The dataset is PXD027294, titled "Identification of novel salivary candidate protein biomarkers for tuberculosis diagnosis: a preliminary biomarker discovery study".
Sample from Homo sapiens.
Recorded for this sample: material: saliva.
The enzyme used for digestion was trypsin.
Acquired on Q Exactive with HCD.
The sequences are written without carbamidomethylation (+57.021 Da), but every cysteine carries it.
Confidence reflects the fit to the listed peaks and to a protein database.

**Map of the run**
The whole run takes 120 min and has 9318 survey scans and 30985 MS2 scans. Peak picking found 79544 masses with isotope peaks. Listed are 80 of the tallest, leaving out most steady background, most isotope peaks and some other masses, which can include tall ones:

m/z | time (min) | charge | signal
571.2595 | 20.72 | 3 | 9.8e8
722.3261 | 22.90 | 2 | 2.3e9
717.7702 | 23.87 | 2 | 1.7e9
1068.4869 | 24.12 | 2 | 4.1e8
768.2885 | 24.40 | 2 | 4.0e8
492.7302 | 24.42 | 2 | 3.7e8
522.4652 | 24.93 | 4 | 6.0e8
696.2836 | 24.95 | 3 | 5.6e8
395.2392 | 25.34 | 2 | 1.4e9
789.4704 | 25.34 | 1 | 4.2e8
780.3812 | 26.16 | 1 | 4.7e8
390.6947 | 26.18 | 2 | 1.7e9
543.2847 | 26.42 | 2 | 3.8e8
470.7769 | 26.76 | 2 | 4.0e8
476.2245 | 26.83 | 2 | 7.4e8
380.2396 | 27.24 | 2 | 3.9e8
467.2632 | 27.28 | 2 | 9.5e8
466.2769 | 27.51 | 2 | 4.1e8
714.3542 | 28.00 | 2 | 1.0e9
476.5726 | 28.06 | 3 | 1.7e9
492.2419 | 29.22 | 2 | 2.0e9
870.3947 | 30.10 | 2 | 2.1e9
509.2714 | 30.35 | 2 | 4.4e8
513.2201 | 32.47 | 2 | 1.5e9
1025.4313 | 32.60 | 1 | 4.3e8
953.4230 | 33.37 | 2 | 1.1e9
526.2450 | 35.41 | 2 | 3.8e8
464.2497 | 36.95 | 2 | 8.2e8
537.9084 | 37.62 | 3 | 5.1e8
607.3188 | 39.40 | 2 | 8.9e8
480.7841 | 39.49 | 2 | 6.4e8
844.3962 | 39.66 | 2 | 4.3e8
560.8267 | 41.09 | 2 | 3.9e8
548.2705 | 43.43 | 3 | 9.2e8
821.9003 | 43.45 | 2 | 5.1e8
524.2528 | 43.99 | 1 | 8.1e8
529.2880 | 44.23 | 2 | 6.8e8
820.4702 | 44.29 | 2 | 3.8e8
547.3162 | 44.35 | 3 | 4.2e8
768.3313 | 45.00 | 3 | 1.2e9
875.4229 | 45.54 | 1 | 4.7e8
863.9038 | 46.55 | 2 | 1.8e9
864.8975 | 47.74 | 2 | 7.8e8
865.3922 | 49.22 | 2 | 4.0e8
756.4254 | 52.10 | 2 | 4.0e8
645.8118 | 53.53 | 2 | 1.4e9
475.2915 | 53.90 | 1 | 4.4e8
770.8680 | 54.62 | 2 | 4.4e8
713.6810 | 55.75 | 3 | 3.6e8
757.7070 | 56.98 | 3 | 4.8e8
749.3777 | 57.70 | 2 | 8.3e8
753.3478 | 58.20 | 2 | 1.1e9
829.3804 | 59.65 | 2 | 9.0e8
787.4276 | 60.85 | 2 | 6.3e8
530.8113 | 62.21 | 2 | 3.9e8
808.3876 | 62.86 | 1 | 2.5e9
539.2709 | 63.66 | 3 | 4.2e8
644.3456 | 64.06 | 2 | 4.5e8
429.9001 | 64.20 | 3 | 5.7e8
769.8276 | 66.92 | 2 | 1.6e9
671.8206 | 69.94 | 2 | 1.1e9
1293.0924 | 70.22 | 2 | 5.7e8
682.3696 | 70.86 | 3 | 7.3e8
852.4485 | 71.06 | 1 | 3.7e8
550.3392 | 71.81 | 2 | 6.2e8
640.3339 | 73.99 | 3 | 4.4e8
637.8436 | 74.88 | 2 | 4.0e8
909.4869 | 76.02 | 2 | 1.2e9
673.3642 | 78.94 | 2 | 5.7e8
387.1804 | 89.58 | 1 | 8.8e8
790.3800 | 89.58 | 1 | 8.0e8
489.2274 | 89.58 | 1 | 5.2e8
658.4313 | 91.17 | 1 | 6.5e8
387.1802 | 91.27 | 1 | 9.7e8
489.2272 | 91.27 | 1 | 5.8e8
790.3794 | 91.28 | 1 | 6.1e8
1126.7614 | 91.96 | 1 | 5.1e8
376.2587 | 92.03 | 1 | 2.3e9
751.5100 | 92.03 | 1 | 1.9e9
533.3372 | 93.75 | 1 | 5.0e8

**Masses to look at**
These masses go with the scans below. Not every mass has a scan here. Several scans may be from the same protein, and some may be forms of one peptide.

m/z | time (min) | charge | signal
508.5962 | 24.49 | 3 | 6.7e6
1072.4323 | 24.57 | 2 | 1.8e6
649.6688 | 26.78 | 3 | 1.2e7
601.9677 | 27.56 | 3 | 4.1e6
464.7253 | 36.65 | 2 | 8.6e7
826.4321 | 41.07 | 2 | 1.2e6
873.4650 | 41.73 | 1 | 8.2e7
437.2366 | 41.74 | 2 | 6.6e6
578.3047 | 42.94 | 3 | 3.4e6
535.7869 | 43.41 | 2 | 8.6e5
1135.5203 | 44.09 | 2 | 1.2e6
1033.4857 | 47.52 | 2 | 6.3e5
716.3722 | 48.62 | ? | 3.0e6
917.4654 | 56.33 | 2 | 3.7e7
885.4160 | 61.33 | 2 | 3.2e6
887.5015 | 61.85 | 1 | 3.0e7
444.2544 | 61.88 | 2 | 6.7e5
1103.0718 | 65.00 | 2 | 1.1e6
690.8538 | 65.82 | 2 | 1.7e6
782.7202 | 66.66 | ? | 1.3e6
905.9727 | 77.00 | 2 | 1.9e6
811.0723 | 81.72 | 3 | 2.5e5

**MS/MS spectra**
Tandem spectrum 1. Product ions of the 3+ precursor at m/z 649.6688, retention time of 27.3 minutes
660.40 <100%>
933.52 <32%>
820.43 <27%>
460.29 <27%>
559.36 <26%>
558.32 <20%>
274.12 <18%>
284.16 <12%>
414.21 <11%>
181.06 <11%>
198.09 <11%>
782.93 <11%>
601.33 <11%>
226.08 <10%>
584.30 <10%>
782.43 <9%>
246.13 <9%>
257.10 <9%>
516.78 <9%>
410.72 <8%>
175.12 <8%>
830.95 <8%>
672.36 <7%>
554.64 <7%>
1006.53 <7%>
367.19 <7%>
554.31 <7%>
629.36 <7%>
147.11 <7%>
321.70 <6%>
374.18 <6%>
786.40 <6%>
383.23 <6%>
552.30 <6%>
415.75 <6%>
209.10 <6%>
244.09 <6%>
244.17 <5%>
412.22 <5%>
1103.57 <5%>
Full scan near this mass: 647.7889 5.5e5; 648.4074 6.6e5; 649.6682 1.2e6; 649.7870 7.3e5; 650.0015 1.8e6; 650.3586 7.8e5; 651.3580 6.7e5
Candidate peptides: {"[Carbamyl]-QDPPSVVVTSHQAPGEKK": "doubtful", "QDPPSVVVTSHQAPGEK[Carbamyl]K": "doubtful"}
The peaks do not settle the modification site.
Fragments explained for the first candidate: y1 = 147.11, y5 = 558.32, y6 = 629.36, y15²⁺ = 782.43, y15²⁺+i = 782.93, y16²⁺ = 830.95

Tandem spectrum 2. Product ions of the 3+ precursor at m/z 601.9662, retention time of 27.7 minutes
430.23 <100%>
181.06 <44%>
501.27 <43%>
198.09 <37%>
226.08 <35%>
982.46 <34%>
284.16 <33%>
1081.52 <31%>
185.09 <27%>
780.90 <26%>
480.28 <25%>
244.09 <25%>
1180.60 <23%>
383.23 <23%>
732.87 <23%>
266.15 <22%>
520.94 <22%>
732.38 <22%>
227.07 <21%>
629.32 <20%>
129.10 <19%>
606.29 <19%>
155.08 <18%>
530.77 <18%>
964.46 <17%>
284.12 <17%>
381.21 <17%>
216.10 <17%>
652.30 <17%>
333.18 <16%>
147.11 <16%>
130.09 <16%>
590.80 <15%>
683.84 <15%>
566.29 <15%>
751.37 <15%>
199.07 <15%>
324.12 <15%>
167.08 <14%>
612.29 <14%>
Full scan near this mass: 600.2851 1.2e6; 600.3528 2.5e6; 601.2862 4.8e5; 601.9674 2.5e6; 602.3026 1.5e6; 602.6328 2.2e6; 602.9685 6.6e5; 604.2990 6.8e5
Candidate peptides: {"QDPPSVVVTS[Formyl]HQAPGEK": "tentative", "QDPPSVVVT[Formyl]SHQAPGEK": "doubtful"}
The peaks do not settle the modification site.
Fragments explained for the first candidate: y1-H2O = 129.10, y1-NH3 = 130.09, y1 = 147.11, int. PG = 155.08, int. PS-H2O = 167.08, int. PS = 185.09, a2 = 216.10, b2-H2O = 226.08, b2-NH3 = 227.07, b2 = 244.09, int. PSV-H2O = 266.15, int. PGE = 284.12, int. PSV = 284.16, b3-NH3 = 324.12, y3 = 333.18, int. PPSV = 381.21, int. PSVV = 383.23, y4 = 430.23, int. PPSVV = 480.28, y5 = 501.27, y15³⁺ = 520.94, y11²⁺ = 590.80, b6-H2O = 606.29, y6-NH3 = 612.29, y6 = 629.32, y13²⁺ = 683.84, y14²⁺ = 732.38, y14²⁺+i = 732.87, y15²⁺ = 780.90, y9 = 982.46, y10 = 1081.52, y11 = 1180.60

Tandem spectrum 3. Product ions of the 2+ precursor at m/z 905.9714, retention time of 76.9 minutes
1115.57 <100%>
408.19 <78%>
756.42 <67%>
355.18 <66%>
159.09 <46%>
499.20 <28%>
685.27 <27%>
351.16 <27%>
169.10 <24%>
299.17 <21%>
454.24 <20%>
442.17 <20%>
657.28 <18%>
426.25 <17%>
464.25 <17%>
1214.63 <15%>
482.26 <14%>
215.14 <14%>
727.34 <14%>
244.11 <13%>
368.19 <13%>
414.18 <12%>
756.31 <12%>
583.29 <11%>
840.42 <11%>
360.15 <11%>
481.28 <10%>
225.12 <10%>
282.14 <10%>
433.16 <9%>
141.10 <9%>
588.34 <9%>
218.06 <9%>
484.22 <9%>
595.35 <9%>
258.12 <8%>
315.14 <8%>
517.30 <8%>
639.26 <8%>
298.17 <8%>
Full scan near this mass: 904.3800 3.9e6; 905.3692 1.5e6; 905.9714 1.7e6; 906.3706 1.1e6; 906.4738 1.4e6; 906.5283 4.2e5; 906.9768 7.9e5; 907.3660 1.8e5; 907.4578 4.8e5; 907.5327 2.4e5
Candidate peptides: {"EIPAWVPFDPAAQIT[Formyl]K": "doubtful"}
Peaks accounted for: immonium W = 159.09, a2 = 215.14, b2-H2O = 225.12, int. PAW = 355.18, int. PFD = 360.15, int. PAAQ = 368.19, int. PAWV = 454.24, int. PAAQI = 481.28, y4 = 517.30, y5 = 588.34, y7 = 756.42, y10 = 1115.57, y11 = 1214.63

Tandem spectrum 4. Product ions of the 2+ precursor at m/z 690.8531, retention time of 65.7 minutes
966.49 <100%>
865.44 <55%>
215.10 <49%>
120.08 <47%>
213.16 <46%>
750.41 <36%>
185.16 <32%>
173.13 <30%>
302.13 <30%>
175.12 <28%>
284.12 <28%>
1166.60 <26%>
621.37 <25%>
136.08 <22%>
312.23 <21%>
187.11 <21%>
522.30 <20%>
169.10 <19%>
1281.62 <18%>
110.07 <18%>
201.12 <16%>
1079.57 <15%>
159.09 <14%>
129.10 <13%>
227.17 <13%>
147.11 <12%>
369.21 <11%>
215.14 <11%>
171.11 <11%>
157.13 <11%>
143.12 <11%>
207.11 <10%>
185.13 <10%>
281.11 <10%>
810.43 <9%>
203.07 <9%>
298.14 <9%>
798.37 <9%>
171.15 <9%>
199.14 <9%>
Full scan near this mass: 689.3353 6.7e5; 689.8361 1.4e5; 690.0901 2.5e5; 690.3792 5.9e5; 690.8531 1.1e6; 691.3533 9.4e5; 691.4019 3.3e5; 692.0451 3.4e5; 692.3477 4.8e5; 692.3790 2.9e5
Candidate peptides: {"VDSLTDEVSFLR": "confident"}
Peaks accounted for: immonium F = 120.08, int. SL-CO = 173.13, y1 = 175.12, a2 = 187.11, int. SL = 201.12, int. DS = 203.07, b2 = 215.10, int. LT = 215.14, b3-H2O = 284.12, b3 = 302.13, y4 = 522.30, y5 = 621.37, y6 = 750.41, y7 = 865.44, y8 = 966.49, y9 = 1079.57, y10 = 1166.60, y11 = 1281.62

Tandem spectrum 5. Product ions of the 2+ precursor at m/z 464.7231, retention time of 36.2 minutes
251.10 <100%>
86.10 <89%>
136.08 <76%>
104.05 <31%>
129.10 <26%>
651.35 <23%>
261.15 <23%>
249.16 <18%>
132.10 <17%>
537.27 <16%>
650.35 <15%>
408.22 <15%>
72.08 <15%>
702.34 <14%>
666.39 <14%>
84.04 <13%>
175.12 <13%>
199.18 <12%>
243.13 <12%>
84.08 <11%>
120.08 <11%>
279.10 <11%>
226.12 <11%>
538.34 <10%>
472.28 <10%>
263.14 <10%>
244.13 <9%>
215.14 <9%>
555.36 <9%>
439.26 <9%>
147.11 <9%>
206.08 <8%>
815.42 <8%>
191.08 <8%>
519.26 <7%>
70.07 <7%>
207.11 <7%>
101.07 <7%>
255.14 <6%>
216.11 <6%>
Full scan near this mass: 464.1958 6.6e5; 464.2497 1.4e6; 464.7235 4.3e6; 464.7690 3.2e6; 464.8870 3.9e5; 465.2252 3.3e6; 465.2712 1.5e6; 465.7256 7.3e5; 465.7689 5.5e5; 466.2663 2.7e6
Candidate peptides: {"DYIEFNK": "confident"}
Peaks accounted for: immonium E-H2O = 84.04, immonium K-NH3 = 84.08, immonium L/I = 86.10, immonium F = 120.08, y1-H2O = 129.10, immonium Y = 136.08, y1 = 147.11, int. IE-CO = 215.14, int. IE = 243.13, y2-NH3 = 244.13, a2 = 251.10, y2 = 261.15, b2 = 279.10, y3 = 408.22, y4-H2O = 519.26, y4 = 537.27, y5 = 650.35

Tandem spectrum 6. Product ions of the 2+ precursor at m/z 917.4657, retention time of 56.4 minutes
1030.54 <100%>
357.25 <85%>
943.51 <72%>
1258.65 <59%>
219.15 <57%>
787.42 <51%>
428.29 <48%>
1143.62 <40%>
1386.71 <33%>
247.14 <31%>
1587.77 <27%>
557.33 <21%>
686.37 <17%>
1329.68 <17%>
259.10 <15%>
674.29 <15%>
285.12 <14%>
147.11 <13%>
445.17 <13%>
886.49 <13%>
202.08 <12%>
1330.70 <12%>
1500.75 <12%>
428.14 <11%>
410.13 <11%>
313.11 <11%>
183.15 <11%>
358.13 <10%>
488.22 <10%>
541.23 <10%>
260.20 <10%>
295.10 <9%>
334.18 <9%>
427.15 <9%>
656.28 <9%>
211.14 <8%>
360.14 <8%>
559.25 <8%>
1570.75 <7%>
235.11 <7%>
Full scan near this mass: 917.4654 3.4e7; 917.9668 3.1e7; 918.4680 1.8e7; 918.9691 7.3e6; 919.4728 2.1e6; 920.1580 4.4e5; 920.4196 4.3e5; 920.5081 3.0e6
Candidate peptides: {"VFSNGADLSGVTEEAPLK": "confident"}
Peaks accounted for: y1 = 147.11, int. PL-CO = 183.15, int. SN = 202.08, int. PL = 211.14, a2 = 219.15, int. FS = 235.11, b2 = 247.14, int. SNG = 259.10, y2 = 260.20, b3 = 334.18, y3 = 357.25, int. NGAD = 358.13, int. TEE = 360.14, y4 = 428.29, b5-NH3 = 488.22, y5 = 557.33, b6-NH3 = 559.25, y6 = 686.37, y7 = 787.42, y8 = 886.49, y9 = 943.51, y10 = 1030.54, y11 = 1143.62, y12 = 1258.65, y13 = 1329.68, y14 = 1386.71, y15 = 1500.75, y16-NH3 = 1570.75, y16 = 1587.77

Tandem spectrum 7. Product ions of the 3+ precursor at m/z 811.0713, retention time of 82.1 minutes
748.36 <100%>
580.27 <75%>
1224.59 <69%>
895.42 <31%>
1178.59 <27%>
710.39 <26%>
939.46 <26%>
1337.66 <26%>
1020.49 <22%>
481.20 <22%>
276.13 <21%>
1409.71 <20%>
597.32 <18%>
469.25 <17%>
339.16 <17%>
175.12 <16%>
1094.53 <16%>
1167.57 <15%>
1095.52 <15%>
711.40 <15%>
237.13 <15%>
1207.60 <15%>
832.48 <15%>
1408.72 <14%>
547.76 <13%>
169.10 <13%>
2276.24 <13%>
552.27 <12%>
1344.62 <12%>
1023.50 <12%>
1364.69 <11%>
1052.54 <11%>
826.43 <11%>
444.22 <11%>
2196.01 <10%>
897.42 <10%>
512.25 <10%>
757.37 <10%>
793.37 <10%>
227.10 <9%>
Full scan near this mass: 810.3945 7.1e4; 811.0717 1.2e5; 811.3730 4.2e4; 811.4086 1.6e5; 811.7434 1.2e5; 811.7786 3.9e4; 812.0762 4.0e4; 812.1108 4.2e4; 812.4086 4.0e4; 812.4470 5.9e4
Candidate peptides: {"HVEDVPAFQALGS[Formyl]LNDLQFFR": "fairly confident"}
Peaks accounted for: int. PA = 169.10, y1 = 175.12, b2 = 237.13, int. FQ = 276.13, b6²⁺ = 339.16, int. PAFQ = 444.22, y3 = 469.25, b4 = 481.20, b9²⁺ = 512.25, b10²⁺ = 547.76, a5 = 552.27, b5 = 580.27, y4 = 597.32, y5 = 710.39, b7 = 748.36, b8 = 895.42, y7 = 939.46, y8 = 1052.54, b10 = 1094.53, y9 = 1167.57, b11 = 1207.60, y10 = 1224.59, y11 = 1337.66, y12 = 1408.72, y12+i = 1409.71

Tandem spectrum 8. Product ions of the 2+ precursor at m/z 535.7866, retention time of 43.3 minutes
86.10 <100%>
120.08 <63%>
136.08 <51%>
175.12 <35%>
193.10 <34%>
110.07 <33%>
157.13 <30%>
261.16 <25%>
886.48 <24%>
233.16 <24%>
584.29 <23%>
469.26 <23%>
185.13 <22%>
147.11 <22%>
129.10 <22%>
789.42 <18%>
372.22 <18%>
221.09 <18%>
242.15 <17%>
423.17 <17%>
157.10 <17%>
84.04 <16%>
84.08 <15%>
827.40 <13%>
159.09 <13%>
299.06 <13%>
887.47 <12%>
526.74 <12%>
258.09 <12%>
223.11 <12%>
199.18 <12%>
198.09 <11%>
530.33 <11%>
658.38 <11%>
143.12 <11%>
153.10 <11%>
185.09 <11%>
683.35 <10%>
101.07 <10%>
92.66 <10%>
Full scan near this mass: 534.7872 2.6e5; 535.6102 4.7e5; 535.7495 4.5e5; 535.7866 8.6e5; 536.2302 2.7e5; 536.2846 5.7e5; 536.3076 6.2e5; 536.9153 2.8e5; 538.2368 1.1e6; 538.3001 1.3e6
Candidate peptides: {"PSPMQLELR": "confident"}
Peaks accounted for: immonium E-H2O = 84.04, immonium L/I = 86.10, immonium Q = 101.07, a2 = 157.10, y1 = 175.12, b2 = 185.09, y4 = 530.33, y5 = 658.38, y6 = 789.42, y7 = 886.48

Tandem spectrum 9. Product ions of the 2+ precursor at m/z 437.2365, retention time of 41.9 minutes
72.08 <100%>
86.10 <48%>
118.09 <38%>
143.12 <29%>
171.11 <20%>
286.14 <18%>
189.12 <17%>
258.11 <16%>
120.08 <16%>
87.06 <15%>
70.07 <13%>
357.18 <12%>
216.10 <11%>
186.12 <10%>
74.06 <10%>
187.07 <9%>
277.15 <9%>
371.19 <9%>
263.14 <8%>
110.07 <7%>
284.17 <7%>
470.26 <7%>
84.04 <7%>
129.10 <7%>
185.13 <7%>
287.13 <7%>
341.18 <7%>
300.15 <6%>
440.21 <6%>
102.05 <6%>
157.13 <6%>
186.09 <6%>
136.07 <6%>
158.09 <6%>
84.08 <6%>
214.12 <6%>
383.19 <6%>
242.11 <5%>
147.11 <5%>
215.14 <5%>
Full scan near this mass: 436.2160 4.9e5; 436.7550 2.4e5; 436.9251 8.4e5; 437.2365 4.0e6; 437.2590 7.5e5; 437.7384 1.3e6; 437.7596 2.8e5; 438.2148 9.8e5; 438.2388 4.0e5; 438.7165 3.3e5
Candidate peptides: {"VADALTNAV": "confident"}
Peaks accounted for: immonium V = 72.08, immonium T = 74.06, immonium L/I = 86.10, immonium N = 87.06, y1 = 118.09, a2 = 143.12, int. AL-CO = 157.13, int. NA-CO = 158.09, b2 = 171.11, int. AL = 185.13, int. NA = 186.09, int. AD = 187.07, y2 = 189.12, int. LT = 215.14, int. TN = 216.10, int. ADA = 258.11, b3 = 286.14, int. TNA = 287.13, int. DAL = 300.15, b4 = 357.18, int. ADAL = 371.19, b5 = 470.26

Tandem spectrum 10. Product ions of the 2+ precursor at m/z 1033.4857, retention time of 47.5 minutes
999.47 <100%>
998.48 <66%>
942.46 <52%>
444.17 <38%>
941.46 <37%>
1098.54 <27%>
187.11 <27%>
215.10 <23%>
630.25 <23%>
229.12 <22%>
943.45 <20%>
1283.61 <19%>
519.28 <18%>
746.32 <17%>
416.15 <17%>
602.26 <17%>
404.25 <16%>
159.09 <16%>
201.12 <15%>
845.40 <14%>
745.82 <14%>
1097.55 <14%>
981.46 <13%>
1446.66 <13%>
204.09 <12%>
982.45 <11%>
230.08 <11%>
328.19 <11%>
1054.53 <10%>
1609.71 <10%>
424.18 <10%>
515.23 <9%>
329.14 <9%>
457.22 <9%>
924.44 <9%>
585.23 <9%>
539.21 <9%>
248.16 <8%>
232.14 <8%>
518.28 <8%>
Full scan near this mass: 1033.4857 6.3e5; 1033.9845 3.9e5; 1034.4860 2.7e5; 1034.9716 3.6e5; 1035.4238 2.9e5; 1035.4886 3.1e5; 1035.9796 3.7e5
Candidate peptides: {"DIVEYYNDSNGSHVLQGR": "fairly confident"}
Peaks accounted for: a2 = 201.12, b2 = 229.12, y2 = 232.14, b3 = 328.19, b4 = 457.22, y10 = 1054.53, y12 = 1283.61, y13 = 1446.66, y14 = 1609.71

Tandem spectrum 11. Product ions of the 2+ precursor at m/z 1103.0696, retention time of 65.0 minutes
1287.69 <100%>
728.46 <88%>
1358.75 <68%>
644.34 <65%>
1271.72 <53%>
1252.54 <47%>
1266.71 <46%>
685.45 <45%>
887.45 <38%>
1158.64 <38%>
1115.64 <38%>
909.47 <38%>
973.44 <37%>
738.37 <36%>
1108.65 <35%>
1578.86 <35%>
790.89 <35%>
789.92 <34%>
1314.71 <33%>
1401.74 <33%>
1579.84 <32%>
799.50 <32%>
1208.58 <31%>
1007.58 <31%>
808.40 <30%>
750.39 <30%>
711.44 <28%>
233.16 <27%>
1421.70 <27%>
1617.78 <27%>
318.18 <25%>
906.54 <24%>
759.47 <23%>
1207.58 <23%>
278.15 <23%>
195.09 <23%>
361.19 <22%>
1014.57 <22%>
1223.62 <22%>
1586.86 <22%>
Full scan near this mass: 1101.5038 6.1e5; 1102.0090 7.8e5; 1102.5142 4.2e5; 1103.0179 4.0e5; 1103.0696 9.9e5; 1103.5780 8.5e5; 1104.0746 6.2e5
Candidate peptides: {"VFSNGADLSGVTEEAPLKLSK[Carbamyl]": "doubtful", "[Carbamyl]-VFSNGADLSGVTEEAPLKLSK": "doubtful", "VFSNGADLSGVTEEAPLK[Carbamyl]LSK": "doubtful"}
The peaks do not settle the modification site.
Fragments explained for the first candidate: y6-NH3 = 711.44, y6 = 728.46, y7 = 799.50, y10 = 1158.64, y12 = 1314.71, y13 = 1401.74

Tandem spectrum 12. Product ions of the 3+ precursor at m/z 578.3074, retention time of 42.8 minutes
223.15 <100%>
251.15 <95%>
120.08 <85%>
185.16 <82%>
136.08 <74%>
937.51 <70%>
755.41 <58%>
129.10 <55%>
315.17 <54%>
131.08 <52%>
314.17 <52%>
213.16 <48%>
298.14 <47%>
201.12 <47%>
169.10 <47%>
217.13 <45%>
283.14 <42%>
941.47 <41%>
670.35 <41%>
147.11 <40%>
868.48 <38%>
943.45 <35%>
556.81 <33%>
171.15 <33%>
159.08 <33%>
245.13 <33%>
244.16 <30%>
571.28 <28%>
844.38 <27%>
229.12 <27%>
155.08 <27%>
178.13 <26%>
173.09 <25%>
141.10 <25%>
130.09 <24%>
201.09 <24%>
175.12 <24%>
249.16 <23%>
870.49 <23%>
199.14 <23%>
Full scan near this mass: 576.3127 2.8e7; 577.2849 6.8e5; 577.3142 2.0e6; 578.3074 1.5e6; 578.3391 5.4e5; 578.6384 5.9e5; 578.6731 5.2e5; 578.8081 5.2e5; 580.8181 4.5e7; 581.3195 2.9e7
Candidate peptides: {"HLPAEFTPAVHASLDK": "leaning"}
Peaks accounted for: immonium F = 120.08, y1-H2O = 129.10, y1-NH3 = 130.09, y1 = 147.11, a2 = 223.15, b2 = 251.15, int. PAE = 298.14, y6 = 670.35, y9 = 937.51

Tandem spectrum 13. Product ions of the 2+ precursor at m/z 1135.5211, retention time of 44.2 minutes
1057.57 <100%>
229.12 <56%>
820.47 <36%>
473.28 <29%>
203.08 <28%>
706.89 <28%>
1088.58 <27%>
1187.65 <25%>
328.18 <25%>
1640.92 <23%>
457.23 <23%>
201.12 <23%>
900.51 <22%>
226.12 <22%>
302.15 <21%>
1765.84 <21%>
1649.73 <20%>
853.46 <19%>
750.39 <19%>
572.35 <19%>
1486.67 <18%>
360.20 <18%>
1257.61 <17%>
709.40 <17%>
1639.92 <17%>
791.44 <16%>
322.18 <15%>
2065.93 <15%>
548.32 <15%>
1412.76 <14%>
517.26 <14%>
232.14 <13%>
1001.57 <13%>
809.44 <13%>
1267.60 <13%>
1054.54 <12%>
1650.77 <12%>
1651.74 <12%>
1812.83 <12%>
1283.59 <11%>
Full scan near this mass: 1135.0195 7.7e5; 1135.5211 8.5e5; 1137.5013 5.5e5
Against scan 10, this peptide measures about 204.07 Da heavier. Shared peaks include that scan's b2, b3 and b4. Shifted by that mass: scan 10's y13 to 1650.77 (y15 here).
Candidate peptides: {"DIVEYYNDSNGSHVLQGRFG": "fairly confident"}
Peaks accounted for: a2 = 201.12, b2 = 229.12, b3 = 328.18, b4 = 457.23, y15 = 1650.77

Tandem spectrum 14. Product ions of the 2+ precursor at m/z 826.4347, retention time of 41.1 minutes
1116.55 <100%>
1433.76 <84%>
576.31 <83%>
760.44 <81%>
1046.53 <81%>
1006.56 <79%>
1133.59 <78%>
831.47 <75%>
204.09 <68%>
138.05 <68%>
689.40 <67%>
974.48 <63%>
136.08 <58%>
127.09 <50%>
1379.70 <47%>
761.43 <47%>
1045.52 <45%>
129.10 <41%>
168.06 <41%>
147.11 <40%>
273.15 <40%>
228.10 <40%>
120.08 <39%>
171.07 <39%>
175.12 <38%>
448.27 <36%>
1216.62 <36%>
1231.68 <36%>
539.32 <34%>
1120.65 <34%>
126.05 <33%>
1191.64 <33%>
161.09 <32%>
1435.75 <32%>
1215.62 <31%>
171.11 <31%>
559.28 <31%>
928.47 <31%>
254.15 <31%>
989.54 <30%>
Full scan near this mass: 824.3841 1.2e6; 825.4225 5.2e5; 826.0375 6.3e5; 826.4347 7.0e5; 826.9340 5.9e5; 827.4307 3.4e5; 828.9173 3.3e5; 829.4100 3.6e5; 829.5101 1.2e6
Candidate peptides: {"TK[Carbamyl]STGGAPTFNVTVTK": "tentative"}
Peaks accounted for: immonium F = 120.08, y1-H2O = 129.10, y1 = 147.11, b2 = 273.15, y4 = 448.27, y9-NH3 = 989.54, y9 = 1006.56, y12 = 1191.64, y14 = 1379.70

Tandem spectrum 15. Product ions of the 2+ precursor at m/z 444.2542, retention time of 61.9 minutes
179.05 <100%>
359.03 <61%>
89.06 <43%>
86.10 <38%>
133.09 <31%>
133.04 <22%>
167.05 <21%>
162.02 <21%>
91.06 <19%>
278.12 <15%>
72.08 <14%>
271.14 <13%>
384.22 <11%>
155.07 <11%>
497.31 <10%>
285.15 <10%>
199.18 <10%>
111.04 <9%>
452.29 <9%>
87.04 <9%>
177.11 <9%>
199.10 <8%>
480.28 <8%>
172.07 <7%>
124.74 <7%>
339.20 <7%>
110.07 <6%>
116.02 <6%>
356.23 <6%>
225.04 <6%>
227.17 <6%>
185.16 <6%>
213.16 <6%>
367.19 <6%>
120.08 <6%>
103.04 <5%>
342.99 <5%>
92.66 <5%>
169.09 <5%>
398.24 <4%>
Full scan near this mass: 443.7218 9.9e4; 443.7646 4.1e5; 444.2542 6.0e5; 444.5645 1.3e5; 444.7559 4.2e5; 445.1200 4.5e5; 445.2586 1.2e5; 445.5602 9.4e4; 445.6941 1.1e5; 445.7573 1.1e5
Candidate peptides: {"LLGNVLVC": "confident"}
Peaks accounted for: immonium V = 72.08, immonium L/I = 86.10, immonium C(cam) = 133.04, y1 = 179.05, a2 = 199.18, b2 = 227.17, int. GNV = 271.14, y2 = 278.12, int. LGN = 285.15, int. LGNV = 384.22, b4 = 398.24, b5-NH3 = 480.28, b5 = 497.31

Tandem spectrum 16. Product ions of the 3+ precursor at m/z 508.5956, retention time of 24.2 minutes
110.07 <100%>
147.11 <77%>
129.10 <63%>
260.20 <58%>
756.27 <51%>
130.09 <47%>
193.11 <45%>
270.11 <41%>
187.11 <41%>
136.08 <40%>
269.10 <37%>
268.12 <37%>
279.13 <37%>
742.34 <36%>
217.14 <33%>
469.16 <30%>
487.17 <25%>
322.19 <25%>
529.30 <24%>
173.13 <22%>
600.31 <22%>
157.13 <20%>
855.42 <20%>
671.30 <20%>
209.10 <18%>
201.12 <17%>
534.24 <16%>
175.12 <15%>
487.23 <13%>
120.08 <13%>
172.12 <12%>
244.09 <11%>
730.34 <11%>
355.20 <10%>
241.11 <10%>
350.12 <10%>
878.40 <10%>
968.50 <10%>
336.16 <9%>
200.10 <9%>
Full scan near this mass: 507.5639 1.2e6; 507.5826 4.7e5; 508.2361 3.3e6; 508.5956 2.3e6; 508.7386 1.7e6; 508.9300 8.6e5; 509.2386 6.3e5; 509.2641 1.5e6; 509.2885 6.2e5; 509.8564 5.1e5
Candidate peptides: {"LAQNELIAHCQAR": "confident"}
Peaks accounted for: immonium H = 110.07, a2 = 157.13, y1 = 175.12, int. IAH = 322.19, y5²⁺ = 336.16, y4 = 534.24, y5 = 671.30, y6 = 742.34, y7 = 855.42, y8 = 968.50

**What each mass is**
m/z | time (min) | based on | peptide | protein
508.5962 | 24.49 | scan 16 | LAQNELIAHCQAR | AKR1A1
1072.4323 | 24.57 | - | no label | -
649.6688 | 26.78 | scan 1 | [Carbamyl]-QDPPSVVVTSHQAPGEKK (only a guess) | AZGP1, if the peptide is right
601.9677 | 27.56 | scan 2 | QDPPSVVVTS[Formyl]HQAPGEK (site uncertain) | AZGP1
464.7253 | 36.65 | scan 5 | DYIEFNK | AZGP1
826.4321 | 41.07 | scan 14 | TK[Carbamyl]STGGAPTFNVTVTK (only a guess) | PFN1, if the peptide is right
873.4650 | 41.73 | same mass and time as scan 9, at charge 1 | VADALTNAV | HBA1 (or a close relative)
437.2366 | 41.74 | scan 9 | VADALTNAV | HBA1 (or a close relative)
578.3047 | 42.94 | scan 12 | HLPAEFTPAVHASLDK (uncertain) | HBA1 (or a close relative), if the peptide is right
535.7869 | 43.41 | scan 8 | PSPMQLELR | PDXK
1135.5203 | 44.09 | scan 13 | DIVEYYNDSNGSHVLQGRFG | AZGP1
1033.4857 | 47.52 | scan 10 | DIVEYYNDSNGSHVLQGR | AZGP1
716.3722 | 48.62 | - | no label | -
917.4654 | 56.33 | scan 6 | VFSNGADLSGVTEEAPLK | SERPINA1
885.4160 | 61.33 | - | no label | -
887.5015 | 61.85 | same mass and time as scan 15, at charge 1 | LLGNVLVC | HBB (or a close relative)
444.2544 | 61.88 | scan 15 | LLGNVLVC | HBB (or a close relative)
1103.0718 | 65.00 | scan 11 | VFSNGADLSGVTEEAPLKLSK[Carbamyl] (only a guess) | SERPINA1, if the peptide is right
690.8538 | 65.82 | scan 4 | VDSLTDEVSFLR | KRT76 (or a close relative), a contaminant
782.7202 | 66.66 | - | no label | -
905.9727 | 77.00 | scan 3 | EIPAWVPFDPAAQIT[Formyl]K (only a guess) | AZGP1, if the peptide is right
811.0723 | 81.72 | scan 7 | HVEDVPAFQALGS[Formyl]LNDLQFFR | AZGP1

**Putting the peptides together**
- Scans 2, 5, 7, 10 and 13: 5 peptides of Zinc-alpha-2-glycoprotein (AZGP1, P25311). These scans cover residues 40-60, 103-122, 143-149 and 204-220 of its 298 residues. Scans 1 and 3 may belong here too.